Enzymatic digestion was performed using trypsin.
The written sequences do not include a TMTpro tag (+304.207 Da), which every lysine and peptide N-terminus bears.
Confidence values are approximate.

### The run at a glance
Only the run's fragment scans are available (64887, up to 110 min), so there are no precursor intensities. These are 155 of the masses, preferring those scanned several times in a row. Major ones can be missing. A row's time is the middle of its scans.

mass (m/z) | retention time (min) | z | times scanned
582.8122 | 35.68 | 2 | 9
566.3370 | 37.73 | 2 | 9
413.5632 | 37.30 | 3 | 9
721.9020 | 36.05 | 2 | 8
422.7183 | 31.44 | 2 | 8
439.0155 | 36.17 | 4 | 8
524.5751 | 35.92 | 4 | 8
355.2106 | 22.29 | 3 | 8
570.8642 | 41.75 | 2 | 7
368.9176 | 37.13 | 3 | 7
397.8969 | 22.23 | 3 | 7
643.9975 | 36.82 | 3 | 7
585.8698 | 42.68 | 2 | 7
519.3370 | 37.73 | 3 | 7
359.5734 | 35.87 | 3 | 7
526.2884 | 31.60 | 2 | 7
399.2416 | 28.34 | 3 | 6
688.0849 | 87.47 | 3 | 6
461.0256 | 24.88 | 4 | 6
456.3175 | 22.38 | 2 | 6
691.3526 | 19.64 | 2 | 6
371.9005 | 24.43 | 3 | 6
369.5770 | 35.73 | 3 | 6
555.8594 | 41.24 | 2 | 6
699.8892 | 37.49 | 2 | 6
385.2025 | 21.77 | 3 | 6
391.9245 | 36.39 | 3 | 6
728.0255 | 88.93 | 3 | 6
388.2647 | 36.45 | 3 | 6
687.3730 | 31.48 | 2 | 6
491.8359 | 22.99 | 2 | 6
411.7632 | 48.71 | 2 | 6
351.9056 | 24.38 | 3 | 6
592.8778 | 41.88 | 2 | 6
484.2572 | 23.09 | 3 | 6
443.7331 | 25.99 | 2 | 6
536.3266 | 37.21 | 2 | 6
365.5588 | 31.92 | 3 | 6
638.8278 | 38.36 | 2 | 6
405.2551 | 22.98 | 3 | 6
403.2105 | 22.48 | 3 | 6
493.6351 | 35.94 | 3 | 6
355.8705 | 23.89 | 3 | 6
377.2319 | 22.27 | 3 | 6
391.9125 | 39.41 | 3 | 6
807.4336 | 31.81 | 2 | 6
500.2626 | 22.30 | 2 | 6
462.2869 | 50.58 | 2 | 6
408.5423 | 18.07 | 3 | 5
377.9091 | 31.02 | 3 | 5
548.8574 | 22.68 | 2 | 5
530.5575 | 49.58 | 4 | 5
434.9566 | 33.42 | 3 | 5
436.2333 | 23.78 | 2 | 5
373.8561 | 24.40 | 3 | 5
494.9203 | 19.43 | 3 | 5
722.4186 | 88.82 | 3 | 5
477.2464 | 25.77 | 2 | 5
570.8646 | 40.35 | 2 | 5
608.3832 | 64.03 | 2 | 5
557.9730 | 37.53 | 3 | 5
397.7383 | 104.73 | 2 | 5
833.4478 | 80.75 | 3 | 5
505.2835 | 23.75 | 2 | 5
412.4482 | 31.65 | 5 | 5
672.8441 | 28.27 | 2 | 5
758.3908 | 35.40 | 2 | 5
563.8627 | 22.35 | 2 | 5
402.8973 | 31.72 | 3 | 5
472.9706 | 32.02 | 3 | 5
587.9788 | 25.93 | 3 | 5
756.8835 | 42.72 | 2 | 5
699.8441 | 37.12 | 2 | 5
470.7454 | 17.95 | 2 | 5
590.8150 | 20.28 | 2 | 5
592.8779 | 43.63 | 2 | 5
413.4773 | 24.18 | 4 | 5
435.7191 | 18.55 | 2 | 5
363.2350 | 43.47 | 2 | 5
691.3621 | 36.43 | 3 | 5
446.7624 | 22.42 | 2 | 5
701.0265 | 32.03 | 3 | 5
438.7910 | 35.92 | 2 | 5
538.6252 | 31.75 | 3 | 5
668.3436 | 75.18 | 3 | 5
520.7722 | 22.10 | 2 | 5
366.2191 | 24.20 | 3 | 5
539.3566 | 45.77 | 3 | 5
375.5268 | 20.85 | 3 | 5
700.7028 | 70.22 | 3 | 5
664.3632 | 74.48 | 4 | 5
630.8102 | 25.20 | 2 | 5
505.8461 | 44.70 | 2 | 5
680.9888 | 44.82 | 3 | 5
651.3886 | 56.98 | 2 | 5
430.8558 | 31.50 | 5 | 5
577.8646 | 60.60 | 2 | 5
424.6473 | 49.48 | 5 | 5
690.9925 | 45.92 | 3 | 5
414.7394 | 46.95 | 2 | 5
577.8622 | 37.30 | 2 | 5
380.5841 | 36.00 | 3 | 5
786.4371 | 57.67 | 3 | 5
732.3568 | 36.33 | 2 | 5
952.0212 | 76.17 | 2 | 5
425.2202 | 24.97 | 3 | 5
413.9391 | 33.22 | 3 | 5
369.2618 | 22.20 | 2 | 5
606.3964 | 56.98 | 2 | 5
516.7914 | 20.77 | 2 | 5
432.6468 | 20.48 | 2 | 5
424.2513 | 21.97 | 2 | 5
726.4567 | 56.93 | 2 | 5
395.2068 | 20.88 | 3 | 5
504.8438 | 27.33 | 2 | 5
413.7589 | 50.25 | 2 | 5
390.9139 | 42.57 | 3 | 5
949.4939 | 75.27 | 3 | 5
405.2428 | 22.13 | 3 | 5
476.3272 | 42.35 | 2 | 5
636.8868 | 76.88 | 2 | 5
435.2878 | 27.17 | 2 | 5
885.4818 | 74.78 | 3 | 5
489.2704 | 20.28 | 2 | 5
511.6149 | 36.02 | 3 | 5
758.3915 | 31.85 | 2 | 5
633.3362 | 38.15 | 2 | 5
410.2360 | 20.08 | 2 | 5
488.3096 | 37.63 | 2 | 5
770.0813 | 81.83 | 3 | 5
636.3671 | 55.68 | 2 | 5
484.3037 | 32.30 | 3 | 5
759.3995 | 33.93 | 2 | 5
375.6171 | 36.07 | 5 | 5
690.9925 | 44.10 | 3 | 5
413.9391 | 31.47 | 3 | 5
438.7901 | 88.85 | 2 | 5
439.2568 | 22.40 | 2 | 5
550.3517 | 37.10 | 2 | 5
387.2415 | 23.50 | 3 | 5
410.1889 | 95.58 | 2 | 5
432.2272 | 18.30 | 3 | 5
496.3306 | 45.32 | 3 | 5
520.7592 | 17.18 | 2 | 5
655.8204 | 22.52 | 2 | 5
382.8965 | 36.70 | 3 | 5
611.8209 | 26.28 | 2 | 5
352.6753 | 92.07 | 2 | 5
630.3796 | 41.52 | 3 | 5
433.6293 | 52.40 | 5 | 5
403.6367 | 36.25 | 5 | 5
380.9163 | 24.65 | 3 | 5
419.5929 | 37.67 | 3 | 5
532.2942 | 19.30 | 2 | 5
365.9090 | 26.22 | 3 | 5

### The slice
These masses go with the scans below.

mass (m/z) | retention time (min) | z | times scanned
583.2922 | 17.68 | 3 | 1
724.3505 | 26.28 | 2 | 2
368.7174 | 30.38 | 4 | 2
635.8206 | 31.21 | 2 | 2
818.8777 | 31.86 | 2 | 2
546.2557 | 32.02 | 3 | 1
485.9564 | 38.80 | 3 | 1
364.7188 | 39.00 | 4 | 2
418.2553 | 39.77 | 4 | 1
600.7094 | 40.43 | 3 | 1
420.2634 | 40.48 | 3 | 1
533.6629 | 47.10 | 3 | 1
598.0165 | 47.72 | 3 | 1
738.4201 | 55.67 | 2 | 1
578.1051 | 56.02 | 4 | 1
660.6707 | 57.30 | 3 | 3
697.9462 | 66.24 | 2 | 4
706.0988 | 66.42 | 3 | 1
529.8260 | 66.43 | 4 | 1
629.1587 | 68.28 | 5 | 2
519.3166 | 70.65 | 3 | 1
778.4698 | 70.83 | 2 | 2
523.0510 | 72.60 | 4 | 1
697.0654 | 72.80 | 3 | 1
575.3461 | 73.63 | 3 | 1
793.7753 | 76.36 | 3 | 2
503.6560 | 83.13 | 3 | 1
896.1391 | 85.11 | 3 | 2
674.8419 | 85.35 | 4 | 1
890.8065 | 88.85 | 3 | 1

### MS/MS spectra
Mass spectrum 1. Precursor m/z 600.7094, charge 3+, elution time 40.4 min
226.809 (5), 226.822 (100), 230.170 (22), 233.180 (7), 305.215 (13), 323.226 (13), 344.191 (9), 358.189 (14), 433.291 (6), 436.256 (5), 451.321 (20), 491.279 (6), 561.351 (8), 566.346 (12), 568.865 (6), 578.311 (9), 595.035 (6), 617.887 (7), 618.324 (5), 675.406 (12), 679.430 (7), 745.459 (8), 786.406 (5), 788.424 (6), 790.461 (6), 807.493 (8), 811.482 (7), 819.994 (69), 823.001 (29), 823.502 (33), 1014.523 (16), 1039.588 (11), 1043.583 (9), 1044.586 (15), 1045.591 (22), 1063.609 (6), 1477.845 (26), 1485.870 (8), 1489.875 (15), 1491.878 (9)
Interpreted peaks: {"305.215": "intact tag", "433.291": "b2^2+", "451.321": "y1", "561.351": "b4^2+", "566.346": "y2", "595.035": "precursor-NH3^3+", "617.887": "b5^2+", "675.406": "b6^2+", "679.430": "y3", "790.461": "y4-NH3", "807.493": "y4", "1045.591": "y6-H2O", "1063.609": "y6"}
Call: KQQQLDK, 0.99

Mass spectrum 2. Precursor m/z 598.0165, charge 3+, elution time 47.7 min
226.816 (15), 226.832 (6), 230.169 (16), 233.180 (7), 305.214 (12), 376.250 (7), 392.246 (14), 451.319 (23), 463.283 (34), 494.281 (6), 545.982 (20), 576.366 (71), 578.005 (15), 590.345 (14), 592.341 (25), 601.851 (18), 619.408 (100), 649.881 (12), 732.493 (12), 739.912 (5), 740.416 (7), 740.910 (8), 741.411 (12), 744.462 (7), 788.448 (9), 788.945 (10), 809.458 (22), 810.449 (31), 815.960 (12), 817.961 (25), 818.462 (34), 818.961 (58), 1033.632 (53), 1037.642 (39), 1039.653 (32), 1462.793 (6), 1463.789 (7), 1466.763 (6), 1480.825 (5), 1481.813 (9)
Interpreted peaks: {"305.214": "intact tag", "376.250": "b1", "494.281": "y3", "590.345": "b3", "592.341": "precursor-NH3^3+", "601.851": "y6^2+", "649.881": "b6^2+", "809.458": "b8^2+"}
Call: AVDKFEYRR, 0.95

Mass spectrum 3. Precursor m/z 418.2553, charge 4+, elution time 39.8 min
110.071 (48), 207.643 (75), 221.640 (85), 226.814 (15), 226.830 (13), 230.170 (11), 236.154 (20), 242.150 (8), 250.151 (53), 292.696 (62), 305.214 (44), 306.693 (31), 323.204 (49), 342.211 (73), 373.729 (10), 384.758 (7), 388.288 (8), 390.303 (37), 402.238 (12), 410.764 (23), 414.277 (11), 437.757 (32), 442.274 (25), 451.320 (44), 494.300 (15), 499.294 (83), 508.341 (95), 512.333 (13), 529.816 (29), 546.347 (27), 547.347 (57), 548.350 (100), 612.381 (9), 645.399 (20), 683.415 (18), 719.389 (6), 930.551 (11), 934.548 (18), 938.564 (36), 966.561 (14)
Interpreted peaks: {"110.071": "H immonium", "221.640": "b1^2+", "242.150": "internal GIA", "250.151": "b2^2+", "305.214": "intact tag", "306.693": "b3^2+", "323.204": "y3^2+", "342.211": "b4^2+", "373.729": "y4^2+", "402.238": "y5^2+", "414.277": "a1", "437.757": "y6^2+", "442.274": "b1", "451.320": "y1", "494.300": "y7^2+", "499.294": "b2", "508.341": "y2", "529.816": "y8^2+", "612.381": "b3", "645.399": "y3", "683.415": "b4"}
Call: HGIAIAGTHGK, 0.99

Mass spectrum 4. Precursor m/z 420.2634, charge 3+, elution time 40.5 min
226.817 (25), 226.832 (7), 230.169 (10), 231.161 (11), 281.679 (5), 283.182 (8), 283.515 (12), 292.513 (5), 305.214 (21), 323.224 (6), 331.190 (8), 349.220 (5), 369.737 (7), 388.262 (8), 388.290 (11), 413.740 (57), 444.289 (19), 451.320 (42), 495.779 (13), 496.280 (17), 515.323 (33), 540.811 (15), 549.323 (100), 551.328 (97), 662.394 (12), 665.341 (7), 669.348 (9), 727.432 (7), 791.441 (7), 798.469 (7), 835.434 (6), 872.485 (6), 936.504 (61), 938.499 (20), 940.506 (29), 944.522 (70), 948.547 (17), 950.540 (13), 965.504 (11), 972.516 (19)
Interpreted peaks: none made
Call: no reliable match

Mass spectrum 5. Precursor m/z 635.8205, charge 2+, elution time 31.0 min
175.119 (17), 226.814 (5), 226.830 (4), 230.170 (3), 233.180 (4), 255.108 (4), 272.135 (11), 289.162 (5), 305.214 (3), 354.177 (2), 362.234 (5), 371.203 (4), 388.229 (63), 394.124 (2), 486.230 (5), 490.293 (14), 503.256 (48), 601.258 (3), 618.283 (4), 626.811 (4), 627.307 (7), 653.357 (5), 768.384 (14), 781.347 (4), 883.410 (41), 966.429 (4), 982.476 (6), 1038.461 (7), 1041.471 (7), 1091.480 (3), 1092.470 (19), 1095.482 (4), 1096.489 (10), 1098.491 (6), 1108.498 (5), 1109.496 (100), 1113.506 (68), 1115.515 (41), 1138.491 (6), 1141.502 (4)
Interpreted peaks: {"175.119": "y1", "272.135": "y2-NH3", "289.162": "y2", "305.214": "intact tag", "362.234": "b1", "371.203": "y3-NH3", "388.229": "y3", "394.124": "internal YDD", "486.230": "y4-NH3", "490.293": "b2", "503.256": "y4", "601.258": "y5-NH3", "618.283": "y5", "626.811": "precursor-H2O^2+", "627.307": "precursor-NH3^2+", "653.357": "b3", "768.384": "b4", "781.347": "y6", "883.410": "b5", "982.476": "b6"}
Call: GQYDDVNR, 0.99

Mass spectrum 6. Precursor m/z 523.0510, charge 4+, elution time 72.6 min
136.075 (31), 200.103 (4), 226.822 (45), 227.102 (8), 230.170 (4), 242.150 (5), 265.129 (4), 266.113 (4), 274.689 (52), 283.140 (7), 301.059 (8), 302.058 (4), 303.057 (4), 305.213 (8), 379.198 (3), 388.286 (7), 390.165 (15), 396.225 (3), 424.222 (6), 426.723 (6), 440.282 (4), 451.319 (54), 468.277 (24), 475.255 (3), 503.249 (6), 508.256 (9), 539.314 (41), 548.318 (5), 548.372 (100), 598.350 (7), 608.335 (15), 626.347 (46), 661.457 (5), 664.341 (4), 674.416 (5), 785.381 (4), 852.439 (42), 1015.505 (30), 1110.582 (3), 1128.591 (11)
Interpreted peaks: {"136.075": "Y immonium", "200.103": "internal QA", "227.102": "internal PE", "242.150": "internal IQ", "274.689": "y2^2+", "305.213": "intact tag", "390.165": "internal PEY", "440.282": "a1", "451.319": "y1", "468.277": "b1", "503.249": "internal PEYI", "539.314": "b2", "548.372": "y2", "598.350": "a3", "608.335": "b3-H2O", "626.347": "b3", "661.457": "y3", "852.439": "b5", "1015.505": "b6", "1110.582": "b7-H2O", "1128.591": "b7"}
Call: YASPEYIQATLPK, 0.99

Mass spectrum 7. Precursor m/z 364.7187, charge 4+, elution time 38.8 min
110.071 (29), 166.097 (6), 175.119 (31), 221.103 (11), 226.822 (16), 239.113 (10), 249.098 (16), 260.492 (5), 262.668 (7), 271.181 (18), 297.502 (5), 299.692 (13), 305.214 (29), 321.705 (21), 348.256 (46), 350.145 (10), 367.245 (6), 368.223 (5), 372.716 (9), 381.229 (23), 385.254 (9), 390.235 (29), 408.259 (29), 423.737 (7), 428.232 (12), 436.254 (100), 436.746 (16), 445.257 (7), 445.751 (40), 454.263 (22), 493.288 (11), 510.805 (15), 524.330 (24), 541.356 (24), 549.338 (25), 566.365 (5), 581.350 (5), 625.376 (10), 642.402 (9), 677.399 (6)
Interpreted peaks: {"110.071": "H immonium", "175.119": "y1", "221.103": "internal HT-H2O", "239.113": "internal HT", "260.492": "y6^3+", "262.668": "y4-NH3^2+", "271.181": "y4^2+", "305.214": "intact tag", "321.705": "y5^2+", "367.245": "internal PIR", "381.229": "y6-H2O^2+", "390.235": "y6^2+", "408.259": "a1", "436.254": "b1", "445.257": "y7-H2O^2+", "445.751": "y7-NH3^2+", "454.263": "y7^2+", "510.805": "y8^2+", "524.330": "y4-NH3", "541.356": "y4", "549.338": "b2", "625.376": "y5-NH3", "642.402": "y5", "677.399": "b3"}
Call: MLQHTPIRR, 0.99

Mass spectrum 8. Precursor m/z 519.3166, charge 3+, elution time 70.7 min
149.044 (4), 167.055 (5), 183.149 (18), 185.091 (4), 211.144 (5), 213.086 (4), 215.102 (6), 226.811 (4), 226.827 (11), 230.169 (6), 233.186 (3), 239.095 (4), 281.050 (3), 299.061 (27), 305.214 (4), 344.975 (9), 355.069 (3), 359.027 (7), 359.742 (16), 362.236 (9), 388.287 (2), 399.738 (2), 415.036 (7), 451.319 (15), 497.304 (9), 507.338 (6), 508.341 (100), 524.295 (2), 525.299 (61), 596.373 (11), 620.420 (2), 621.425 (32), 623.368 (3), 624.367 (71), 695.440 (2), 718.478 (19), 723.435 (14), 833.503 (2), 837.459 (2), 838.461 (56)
Interpreted peaks: {"183.149": "internal PL-CO", "185.091": "internal DP-CO", "211.144": "internal PL", "213.086": "internal DP", "215.102": "internal VD", "305.214": "intact tag", "359.742": "y4^2+", "362.236": "b1", "451.319": "y1", "497.304": "a2", "508.341": "y2", "525.299": "b2", "596.373": "a3", "621.425": "y3", "624.367": "b3", "695.440": "a4", "718.478": "y4", "723.435": "b4", "833.503": "y5", "838.461": "b5"}
Call: GYVVDPLGK, 0.99

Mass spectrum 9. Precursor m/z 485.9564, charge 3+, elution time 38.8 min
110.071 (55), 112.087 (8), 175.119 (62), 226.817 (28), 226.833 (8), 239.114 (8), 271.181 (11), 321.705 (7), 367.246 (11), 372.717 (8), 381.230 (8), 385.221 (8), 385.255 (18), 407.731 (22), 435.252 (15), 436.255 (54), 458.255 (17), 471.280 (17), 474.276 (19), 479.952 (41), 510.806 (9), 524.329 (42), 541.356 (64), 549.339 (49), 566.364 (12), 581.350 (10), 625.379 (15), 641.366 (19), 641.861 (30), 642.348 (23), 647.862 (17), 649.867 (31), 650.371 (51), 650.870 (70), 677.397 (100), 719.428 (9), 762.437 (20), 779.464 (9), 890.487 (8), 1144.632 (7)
Same neutral mass as scan 7, in a different charge state and at about the same time. Recurring here: that scan's b1, b2, b3, y1, y4, y4^2+, y5^2+ and y8^2+.
Interpreted peaks: {"110.071": "H immonium", "112.087": "R-NH3 immonium", "175.119": "y1", "239.114": "internal HT", "271.181": "y4^2+", "321.705": "y5^2+", "367.246": "internal PIR", "381.230": "y6-H2O^2+", "407.731": "b4^2+", "436.255": "b1", "458.255": "b5^2+", "479.952": "precursor-H2O^3+", "510.806": "y8^2+", "524.329": "y4-NH3", "541.356": "y4", "549.339": "b2", "625.379": "y5-NH3", "677.397": "b3", "762.437": "y6-NH3", "779.464": "y6", "890.487": "y7-NH3"}
Call: MLQHTPIRR, 0.99

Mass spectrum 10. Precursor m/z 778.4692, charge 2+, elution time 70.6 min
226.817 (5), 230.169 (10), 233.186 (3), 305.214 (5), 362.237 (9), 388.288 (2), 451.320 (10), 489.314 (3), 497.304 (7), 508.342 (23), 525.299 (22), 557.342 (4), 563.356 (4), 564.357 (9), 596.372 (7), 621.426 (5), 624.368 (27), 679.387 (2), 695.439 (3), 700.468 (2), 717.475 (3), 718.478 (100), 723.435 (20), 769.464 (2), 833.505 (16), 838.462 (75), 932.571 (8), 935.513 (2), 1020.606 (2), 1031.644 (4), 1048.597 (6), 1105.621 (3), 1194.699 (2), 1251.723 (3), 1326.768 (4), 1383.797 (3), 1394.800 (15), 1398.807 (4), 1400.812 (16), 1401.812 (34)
Same neutral mass as scan 8, in a different charge state and at about the same time. Recurring here: that scan's b3, b4, b5, y1, y2, y3, y4 and y5.
Interpreted peaks: {"305.214": "intact tag", "362.237": "b1", "451.320": "y1", "497.304": "a2", "508.342": "y2", "525.299": "b2", "596.372": "a3", "621.426": "y3", "624.368": "b3", "695.439": "a4", "700.468": "y4-H2O", "718.478": "y4", "723.435": "b4", "769.464": "precursor-H2O^2+", "833.505": "y5", "838.462": "b5", "932.571": "y6", "935.513": "b6", "1020.606": "a7", "1031.644": "y7", "1048.597": "b7", "1105.621": "b8", "1194.699": "y8"}
Call: GYVVDPLGK, 0.99

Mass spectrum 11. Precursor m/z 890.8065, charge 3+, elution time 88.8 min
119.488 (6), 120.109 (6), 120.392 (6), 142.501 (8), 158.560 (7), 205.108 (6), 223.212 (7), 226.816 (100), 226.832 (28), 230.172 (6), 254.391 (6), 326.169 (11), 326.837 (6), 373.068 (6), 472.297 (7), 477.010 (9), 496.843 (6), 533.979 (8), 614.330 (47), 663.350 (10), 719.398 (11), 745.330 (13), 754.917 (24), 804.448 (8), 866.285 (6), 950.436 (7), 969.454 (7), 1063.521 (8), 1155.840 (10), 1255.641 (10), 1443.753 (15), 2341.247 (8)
Interpreted peaks: {"326.169": "internal DPL", "614.330": "b5^2+", "719.398": "b7^2+", "754.917": "b8^2+", "804.448": "b9^2+", "950.436": "y9", "1063.521": "y10", "1443.753": "y14"}
Call: EKDMDPLAVLVSSANAMDR, 0.90

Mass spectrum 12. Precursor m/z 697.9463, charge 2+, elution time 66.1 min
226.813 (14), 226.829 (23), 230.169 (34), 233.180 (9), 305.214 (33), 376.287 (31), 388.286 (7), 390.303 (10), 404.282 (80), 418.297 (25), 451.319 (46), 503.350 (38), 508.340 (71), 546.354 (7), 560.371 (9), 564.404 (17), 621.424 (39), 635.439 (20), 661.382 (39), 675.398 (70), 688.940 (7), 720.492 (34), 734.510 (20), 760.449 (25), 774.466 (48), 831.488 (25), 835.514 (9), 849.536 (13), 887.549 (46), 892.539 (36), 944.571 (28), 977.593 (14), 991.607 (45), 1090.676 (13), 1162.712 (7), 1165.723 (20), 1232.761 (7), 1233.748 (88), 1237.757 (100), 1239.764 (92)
Interpreted peaks: {"305.214": "intact tag", "376.287": "a1", "404.282": "b1", "451.319": "y1", "503.350": "b2", "508.340": "y2", "560.371": "b3", "621.424": "y3", "675.398": "b4", "688.940": "precursor-H2O^2+", "720.492": "y4", "774.466": "b5", "835.514": "y5", "887.549": "b6", "892.539": "y6", "944.571": "b7", "991.607": "y7"}
Call: VVGDVIGK, 0.99

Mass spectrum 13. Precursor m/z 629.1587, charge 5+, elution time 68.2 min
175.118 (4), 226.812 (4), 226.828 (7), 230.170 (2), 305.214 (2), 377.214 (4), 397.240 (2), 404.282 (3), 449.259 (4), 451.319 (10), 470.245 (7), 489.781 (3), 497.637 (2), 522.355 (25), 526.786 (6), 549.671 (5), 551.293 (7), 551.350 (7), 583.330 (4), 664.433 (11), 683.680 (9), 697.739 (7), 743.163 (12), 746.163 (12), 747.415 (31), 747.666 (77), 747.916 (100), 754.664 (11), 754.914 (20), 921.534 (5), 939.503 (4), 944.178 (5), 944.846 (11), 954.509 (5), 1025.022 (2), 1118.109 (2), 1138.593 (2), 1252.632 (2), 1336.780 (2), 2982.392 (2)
Interpreted peaks: {"175.118": "y1", "305.214": "intact tag", "377.214": "b3^2+", "470.245": "b5^2+", "497.637": "y10^3+", "526.786": "b6^2+", "549.671": "y11^3+", "551.293": "b11^3+", "583.330": "b7^2+", "683.680": "b15^3+", "1025.022": "b15^2+"}
Call: RYEGEIIQSDRPGENILLFKR, 0.90

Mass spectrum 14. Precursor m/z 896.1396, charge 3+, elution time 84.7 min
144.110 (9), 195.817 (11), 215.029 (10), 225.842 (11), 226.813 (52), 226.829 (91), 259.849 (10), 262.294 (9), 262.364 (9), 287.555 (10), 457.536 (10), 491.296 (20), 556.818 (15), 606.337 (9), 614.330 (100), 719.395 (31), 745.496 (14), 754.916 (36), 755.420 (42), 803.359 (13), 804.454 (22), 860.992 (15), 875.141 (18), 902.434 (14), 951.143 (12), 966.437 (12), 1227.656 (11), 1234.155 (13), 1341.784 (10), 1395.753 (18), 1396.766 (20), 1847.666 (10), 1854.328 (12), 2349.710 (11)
Compared with scan 11, this peptide measures about 16.00 Da heavier. Shared peaks include that scan's b5^2+, b7^2+, b8^2+ and b9^2+. Moved by the same mass: that scan's y9 to 966.437.
Interpreted peaks: {"491.296": "b3^2+", "556.818": "b4^2+", "614.330": "b5^2+", "719.395": "b7^2+", "754.916": "b8^2+", "755.420": "b8^2+ 13C", "803.359": "y8-CH4SO", "804.454": "b9^2+", "860.992": "b10^2+", "902.434": "y9-CH4SO", "966.437": "y9", "1227.656": "b5", "1395.753": "y14-CH4SO", "1396.766": "y14-CH4SO 13C"}
Call: EKDMDPLAVLVSSANAM[+15.9949]DR, 0.90

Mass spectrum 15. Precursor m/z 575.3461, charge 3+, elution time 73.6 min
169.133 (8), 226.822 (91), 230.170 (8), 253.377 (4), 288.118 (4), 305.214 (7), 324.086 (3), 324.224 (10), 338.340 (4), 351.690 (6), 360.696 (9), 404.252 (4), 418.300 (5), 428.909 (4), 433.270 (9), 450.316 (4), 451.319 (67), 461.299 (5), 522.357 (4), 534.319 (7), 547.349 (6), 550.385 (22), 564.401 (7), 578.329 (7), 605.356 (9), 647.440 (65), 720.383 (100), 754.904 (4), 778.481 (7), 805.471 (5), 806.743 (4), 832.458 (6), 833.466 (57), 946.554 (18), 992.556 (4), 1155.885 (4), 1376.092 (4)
Interpreted peaks: {"288.118": "internal TAD", "305.214": "intact tag", "324.224": "y3^2+", "433.270": "b1", "451.319": "y1", "534.319": "b2", "550.385": "y2", "605.356": "b3", "647.440": "y3", "720.383": "b4", "778.481": "y4", "805.471": "a5", "833.466": "b5", "946.554": "b6"}
Call: QTADILMPVK, 0.99

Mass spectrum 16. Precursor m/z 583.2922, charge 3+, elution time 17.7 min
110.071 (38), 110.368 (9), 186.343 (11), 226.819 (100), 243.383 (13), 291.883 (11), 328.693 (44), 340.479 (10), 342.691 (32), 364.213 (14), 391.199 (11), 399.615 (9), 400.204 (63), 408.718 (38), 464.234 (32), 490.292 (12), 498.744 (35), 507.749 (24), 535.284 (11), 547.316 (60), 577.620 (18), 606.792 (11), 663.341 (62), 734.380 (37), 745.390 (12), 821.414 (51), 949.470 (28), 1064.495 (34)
Interpreted peaks: {"110.071": "H immonium", "342.691": "b4^2+", "391.199": "b5-H2O^2+", "400.204": "b5^2+", "464.234": "b6^2+", "490.292": "b2", "498.744": "b7-H2O^2+", "507.749": "b7^2+", "535.284": "y5", "547.316": "b3", "577.620": "precursor-NH3^3+", "663.341": "y7", "734.380": "y8", "821.414": "y9", "949.470": "y10", "1064.495": "y11"}
Call: QGGHDQSAGAGTTTR, 0.99

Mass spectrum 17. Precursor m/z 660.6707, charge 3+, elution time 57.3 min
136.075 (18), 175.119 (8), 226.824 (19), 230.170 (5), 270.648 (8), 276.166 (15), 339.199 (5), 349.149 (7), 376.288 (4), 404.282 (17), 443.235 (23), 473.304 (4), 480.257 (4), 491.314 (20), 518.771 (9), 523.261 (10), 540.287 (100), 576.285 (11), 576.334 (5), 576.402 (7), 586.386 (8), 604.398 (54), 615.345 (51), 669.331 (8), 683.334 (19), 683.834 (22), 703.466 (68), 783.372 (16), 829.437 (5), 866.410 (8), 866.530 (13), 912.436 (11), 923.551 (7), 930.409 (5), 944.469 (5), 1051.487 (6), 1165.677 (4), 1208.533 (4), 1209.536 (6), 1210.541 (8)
Interpreted peaks: {"175.119": "y1", "276.166": "y2", "339.199": "b3^2+", "518.771": "b6^2+", "576.285": "b7^2+", "615.345": "y5", "683.334": "b9^2+", "683.834": "b9^2+ 13C", "829.437": "y7", "944.469": "y8"}
Call: SERFPN[+0.9840]DVDPIETR, 0.80

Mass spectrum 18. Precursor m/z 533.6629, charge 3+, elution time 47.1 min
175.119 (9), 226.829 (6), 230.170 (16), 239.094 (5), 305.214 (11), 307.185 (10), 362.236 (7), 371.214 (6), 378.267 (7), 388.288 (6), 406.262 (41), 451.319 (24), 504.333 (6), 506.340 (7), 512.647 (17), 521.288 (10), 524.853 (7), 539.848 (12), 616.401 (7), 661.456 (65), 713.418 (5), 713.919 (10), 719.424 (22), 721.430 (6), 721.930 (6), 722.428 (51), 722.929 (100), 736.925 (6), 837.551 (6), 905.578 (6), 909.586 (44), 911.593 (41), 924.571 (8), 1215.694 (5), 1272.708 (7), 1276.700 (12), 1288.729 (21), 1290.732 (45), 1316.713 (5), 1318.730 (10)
Interpreted peaks: {"175.119": "y1", "305.214": "intact tag", "378.267": "a1", "406.262": "b1", "521.288": "b2", "539.848": "y7^2+"}
Call: TDLKASSLR, 0.90

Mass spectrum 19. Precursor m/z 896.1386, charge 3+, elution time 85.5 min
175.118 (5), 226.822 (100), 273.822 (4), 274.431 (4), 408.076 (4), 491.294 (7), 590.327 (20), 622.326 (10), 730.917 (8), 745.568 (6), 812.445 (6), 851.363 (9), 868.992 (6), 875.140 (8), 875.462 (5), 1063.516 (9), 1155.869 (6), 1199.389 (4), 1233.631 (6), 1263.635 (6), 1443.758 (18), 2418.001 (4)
Compared with scan 11, the neutral mass is about 16.00 Da heavier. Recurring here: scan 11's y10 and y14. Moved by the same mass, divided by the ion's charge: scan 11's b5^2+ to 622.326, b9^2+ to 812.445.
Interpreted peaks: {"175.118": "y1", "491.294": "b3^2+", "622.326": "b5^2+", "812.445": "b9^2+", "851.363": "y8", "868.992": "b10^2+", "1063.516": "y10", "1233.631": "y12", "1443.758": "y14"}
Call: EKDM[+15.9949]DPLAVLVSSANAMDR, 0.90

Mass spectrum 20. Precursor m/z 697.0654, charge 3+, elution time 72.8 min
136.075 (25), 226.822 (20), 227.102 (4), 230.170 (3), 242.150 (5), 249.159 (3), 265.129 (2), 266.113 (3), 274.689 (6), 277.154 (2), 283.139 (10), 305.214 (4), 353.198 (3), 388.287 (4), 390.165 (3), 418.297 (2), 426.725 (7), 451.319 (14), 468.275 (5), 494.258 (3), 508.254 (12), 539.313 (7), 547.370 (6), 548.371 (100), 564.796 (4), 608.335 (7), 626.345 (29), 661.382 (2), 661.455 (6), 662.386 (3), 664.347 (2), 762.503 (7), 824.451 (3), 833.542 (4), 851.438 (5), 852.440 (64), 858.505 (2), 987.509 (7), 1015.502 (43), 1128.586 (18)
The same neutral mass as scan 6, at another charge and at about the same time. The peaks in common include scan 6's b3, b5, b6, b7, y1, y2, y2^2+ and y3.
Interpreted peaks: {"136.075": "Y immonium", "227.102": "internal PE", "242.150": "internal IQ", "249.159": "internal YI-CO", "274.689": "y2^2+", "277.154": "internal YI", "305.214": "intact tag", "390.165": "internal PEY", "451.319": "y1", "468.275": "b1", "539.313": "b2", "548.371": "y2", "608.335": "b3-H2O", "626.345": "b3", "661.455": "y3", "762.503": "y4", "824.451": "a5", "833.542": "y5", "852.440": "b5", "987.509": "a6", "1015.502": "b6", "1128.586": "b7"}
Call: YASPEYIQATLPK, 0.99

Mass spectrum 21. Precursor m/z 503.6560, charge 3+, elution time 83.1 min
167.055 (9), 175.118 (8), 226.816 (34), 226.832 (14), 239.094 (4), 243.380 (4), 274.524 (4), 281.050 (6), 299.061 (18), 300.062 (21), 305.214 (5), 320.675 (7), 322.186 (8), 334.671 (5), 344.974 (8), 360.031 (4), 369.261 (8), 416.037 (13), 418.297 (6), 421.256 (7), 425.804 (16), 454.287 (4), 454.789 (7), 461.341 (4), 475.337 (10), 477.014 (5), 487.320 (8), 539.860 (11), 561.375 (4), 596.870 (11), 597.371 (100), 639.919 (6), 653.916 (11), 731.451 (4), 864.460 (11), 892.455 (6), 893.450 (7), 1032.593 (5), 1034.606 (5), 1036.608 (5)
Interpreted peaks: {"305.214": "intact tag", "369.261": "b1^2+", "425.804": "b2^2+", "475.337": "b3^2+", "539.860": "b4^2+", "597.371": "b5^2+", "653.916": "b6^2+"}
Call: KIVEDLLA, 0.80

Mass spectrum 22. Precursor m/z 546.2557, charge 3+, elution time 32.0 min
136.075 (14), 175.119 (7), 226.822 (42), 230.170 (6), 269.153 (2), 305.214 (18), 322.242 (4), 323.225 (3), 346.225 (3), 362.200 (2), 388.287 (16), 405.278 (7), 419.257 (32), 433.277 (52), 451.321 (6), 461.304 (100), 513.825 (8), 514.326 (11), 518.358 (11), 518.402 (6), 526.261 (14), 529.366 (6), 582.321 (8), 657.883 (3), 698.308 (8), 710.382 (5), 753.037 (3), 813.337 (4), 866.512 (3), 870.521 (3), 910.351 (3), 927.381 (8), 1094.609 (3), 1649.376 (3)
Interpreted peaks: {"136.075": "Y immonium", "175.119": "y1", "305.214": "intact tag", "419.257": "b1", "526.261": "y4", "582.321": "b2", "698.308": "y6", "710.382": "b3", "813.337": "y7", "910.351": "y8-NH3", "927.381": "y8"}
Call: NYQNDGDSTYR, 0.99

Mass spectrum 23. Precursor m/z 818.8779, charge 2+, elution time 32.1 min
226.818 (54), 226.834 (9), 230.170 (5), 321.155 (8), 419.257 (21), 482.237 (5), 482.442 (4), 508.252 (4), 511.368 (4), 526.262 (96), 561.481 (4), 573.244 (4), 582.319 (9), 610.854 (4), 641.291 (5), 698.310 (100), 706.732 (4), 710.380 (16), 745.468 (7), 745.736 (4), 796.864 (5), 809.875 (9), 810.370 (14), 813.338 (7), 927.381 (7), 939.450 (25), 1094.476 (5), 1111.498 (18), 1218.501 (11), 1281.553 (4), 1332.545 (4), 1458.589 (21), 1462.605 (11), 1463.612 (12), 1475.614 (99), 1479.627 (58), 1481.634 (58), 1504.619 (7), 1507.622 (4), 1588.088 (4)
The same neutral mass as scan 22, at another charge and at about the same time. Recurring here: that scan's b1, b2, b3, y4, y6, y7 and y8.
Interpreted peaks: {"321.155": "y2-NH3", "419.257": "b1", "508.252": "y4-H2O", "526.262": "y4", "582.319": "b2", "641.291": "y5", "698.310": "y6", "710.380": "b3", "809.875": "precursor-H2O^2+", "810.370": "precursor-NH3^2+", "813.338": "y7", "927.381": "y8", "939.450": "b5", "1094.476": "b7-NH3", "1111.498": "b7", "1218.501": "y10"}
Call: NYQNDGDSTYR, 0.99

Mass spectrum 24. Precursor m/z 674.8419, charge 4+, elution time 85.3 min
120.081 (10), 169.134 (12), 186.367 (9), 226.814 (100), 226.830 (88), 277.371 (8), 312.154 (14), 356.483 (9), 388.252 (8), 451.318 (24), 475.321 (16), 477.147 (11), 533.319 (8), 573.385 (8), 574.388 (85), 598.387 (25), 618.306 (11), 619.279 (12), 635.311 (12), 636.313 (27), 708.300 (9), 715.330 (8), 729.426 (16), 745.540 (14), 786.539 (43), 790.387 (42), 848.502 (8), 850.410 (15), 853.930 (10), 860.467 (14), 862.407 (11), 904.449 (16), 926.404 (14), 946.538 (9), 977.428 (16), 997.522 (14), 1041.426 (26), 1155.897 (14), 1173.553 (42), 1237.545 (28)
Interpreted peaks: {"120.081": "F immonium", "451.318": "y1", "598.387": "y2", "618.306": "b3-H2O", "636.313": "b3", "729.426": "y3", "790.387": "b5", "850.410": "b14^2+", "853.930": "y12^2+", "860.467": "y4", "904.449": "y13^2+", "997.522": "y5"}
Call: DESPGVTGAAHMLEHMMFK, 0.99

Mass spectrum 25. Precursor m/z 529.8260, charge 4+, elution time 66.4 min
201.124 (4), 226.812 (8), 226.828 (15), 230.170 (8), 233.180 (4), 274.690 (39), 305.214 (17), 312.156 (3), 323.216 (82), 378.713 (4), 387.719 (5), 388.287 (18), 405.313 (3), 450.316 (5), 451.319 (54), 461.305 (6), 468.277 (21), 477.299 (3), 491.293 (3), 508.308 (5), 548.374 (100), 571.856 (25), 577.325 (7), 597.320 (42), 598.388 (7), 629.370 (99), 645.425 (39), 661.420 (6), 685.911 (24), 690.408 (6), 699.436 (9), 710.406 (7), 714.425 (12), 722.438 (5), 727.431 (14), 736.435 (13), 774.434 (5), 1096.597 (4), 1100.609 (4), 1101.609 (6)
Interpreted peaks: {"274.690": "y2^2+", "305.214": "intact tag", "323.216": "y3^2+", "451.319": "y1", "468.277": "b1", "548.374": "y2", "571.856": "b4^2+", "597.320": "b2", "629.370": "b5^2+", "645.425": "y3", "661.420": "internal IKD", "685.911": "b6^2+", "710.406": "b3", "727.431": "b7-H2O^2+", "736.435": "b7^2+"}
Call: YEIKDLTPPK, 0.99

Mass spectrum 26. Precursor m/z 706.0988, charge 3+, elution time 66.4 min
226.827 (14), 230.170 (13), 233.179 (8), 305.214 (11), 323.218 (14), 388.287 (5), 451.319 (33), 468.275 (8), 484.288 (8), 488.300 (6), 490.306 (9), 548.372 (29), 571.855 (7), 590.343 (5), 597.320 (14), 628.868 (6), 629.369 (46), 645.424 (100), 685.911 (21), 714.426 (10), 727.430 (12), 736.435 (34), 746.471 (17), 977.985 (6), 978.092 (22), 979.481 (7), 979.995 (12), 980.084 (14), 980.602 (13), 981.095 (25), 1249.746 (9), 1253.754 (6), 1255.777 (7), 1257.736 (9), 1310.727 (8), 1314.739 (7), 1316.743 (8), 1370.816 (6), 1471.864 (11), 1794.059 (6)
Same neutral mass as scan 25, at another charge and at about the same time. Shared peaks include scan 25's b4^2+, b5^2+, b6^2+, b7^2+, y1, y2, y3 and y3^2+.
Interpreted peaks: {"305.214": "intact tag", "323.218": "y3^2+", "451.319": "y1", "468.275": "b1", "548.372": "y2", "571.855": "b4^2+", "597.320": "b2", "629.369": "b5^2+", "645.424": "y3", "685.911": "b6^2+", "727.430": "b7-H2O^2+", "736.435": "b7^2+", "746.471": "y4", "1257.736": "b5", "1370.816": "b6", "1471.864": "b7"}
Call: YEIKDLTPPK, 0.99

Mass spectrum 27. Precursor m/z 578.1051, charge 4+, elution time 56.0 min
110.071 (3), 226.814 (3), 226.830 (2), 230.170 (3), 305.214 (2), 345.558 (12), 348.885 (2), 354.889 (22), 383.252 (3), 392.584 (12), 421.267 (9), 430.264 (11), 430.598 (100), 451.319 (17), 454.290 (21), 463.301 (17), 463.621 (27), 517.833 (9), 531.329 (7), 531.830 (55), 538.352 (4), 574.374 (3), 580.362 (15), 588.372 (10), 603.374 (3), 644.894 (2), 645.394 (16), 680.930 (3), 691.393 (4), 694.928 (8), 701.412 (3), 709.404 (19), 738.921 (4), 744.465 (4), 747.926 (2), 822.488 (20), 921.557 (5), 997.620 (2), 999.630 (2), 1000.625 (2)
Interpreted peaks: {"110.071": "H immonium", "305.214": "intact tag", "354.889": "b4^3+", "392.584": "b5^3+", "430.598": "b6^3+", "451.319": "y1", "463.301": "b3^2+", "463.621": "b7^3+", "531.830": "b4^2+", "580.362": "y2", "588.372": "b5^2+", "645.394": "b6^2+", "691.393": "y3-H2O", "694.928": "b7^2+", "709.404": "y3", "744.465": "b8^2+", "822.488": "y4", "921.557": "y5"}
Call: KTSHINVVLEEK, 0.99

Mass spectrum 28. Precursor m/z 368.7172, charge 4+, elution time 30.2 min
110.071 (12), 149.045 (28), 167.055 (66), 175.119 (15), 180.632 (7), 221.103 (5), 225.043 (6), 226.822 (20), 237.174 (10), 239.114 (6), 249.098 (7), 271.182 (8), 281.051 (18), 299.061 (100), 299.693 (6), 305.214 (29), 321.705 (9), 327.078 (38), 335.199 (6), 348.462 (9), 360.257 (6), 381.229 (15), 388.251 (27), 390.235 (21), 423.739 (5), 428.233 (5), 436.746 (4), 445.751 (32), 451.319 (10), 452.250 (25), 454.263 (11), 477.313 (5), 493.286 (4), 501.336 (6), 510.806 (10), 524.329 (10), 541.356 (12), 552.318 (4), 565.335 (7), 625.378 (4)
Relative to scan 9, this peptide measures about 15.99 Da heavier. Recurring here: scan 9's y1, y4, y4^2+, y5^2+ and y8^2+. Shifted by that mass: that scan's b1 to 452.250, b2 to 565.335.
Interpreted peaks: {"110.071": "H immonium", "175.119": "y1", "271.182": "y4^2+", "305.214": "intact tag", "321.705": "y5^2+", "381.229": "y6-H2O^2+", "390.235": "y6^2+", "445.751": "y7-NH3^2+", "452.250": "b1", "454.263": "y7^2+", "501.336": "b2-CH4SO", "510.806": "y8^2+", "524.329": "y4-NH3", "541.356": "y4", "565.335": "b2", "625.378": "y5-NH3"}
Call: M[+15.9949]LQHTPIRR, 0.99

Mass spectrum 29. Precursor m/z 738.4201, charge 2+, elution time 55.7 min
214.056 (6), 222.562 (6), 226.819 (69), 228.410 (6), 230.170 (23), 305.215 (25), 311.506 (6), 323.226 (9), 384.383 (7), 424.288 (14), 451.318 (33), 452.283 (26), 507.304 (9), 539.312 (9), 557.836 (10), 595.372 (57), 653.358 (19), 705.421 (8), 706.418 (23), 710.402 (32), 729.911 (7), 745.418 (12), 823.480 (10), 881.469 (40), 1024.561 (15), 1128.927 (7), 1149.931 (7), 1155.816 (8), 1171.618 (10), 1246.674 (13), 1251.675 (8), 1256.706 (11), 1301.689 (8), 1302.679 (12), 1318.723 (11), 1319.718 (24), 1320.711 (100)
Interpreted peaks: {"305.215": "intact tag", "424.288": "a1", "451.318": "y1", "452.283": "b1", "539.312": "b2", "595.372": "y3", "653.358": "b3", "710.402": "y4", "729.911": "precursor-NH3^2+", "823.480": "y5", "881.469": "b5", "1024.561": "y7"}
Call: FSNIDGSK, 0.99

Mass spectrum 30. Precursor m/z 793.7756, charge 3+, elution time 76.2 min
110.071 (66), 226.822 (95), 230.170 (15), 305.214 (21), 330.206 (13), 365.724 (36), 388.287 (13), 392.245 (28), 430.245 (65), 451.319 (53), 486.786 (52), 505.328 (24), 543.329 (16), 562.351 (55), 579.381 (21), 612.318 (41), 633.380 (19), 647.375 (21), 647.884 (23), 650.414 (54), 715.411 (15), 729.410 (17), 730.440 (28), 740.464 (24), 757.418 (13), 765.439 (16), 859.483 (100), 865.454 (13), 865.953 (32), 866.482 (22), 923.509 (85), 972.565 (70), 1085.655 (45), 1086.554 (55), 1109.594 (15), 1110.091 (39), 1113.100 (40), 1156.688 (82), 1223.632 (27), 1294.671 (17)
Interpreted peaks: {"110.071": "H immonium", "305.214": "intact tag", "392.245": "b1", "451.319": "y1", "505.328": "b2", "562.351": "b3", "579.381": "y2", "612.318": "y8^2+", "647.375": "b10^2+", "650.414": "y3", "730.440": "b5", "757.418": "b12^2+", "765.439": "y4", "859.483": "b6", "865.454": "b14^2+", "866.482": "y5", "923.509": "y6", "972.565": "b7", "1085.655": "b8", "1156.688": "b9", "1223.632": "y8", "1294.671": "y9"}
Call: SLGPAELLAHYGTDAQK, 0.99

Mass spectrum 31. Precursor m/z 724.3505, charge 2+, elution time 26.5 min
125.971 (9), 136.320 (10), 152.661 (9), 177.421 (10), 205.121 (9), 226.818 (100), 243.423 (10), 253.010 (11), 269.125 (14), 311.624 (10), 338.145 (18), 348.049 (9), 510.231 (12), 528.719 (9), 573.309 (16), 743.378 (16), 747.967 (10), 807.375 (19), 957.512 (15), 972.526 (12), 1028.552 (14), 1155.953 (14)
Interpreted peaks: none made
Call: no peptide assigned

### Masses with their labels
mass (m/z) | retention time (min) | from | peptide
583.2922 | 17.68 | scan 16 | QGGHDQSAGAGTTTR
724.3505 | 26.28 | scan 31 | not assigned
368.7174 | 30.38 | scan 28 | M[+15.9949]LQHTPIRR
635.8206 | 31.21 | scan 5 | GQYDDVNR
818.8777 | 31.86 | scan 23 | NYQNDGDSTYR
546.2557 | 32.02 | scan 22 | NYQNDGDSTYR
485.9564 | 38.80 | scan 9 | MLQHTPIRR
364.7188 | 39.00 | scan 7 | MLQHTPIRR
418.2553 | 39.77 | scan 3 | HGIAIAGTHGK
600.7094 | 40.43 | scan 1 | KQQQLDK
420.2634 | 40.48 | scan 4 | not assigned
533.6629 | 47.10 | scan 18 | TDLKASSLR
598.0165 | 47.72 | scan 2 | AVDKFEYRR
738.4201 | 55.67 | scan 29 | FSNIDGSK
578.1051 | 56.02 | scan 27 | KTSHINVVLEEK
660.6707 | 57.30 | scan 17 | SERFPN[+0.9840]DVDPIETR (uncertain)
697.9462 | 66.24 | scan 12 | VVGDVIGK
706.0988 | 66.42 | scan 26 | YEIKDLTPPK
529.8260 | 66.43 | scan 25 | YEIKDLTPPK
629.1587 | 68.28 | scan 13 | RYEGEIIQSDRPGENILLFKR
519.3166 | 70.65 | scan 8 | GYVVDPLGK
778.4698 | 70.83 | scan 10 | GYVVDPLGK
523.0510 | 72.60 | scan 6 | YASPEYIQATLPK
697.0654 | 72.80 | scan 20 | YASPEYIQATLPK
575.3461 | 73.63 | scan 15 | QTADILMPVK
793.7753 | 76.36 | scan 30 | SLGPAELLAHYGTDAQK
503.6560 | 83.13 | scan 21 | KIVEDLLA (uncertain)
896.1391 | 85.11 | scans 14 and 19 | EKDM[+15.9949]DPLAVLVSSANAMDR
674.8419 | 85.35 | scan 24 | DESPGVTGAAHMLEHMMFK
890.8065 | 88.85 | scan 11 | EKDMDPLAVLVSSANAMDR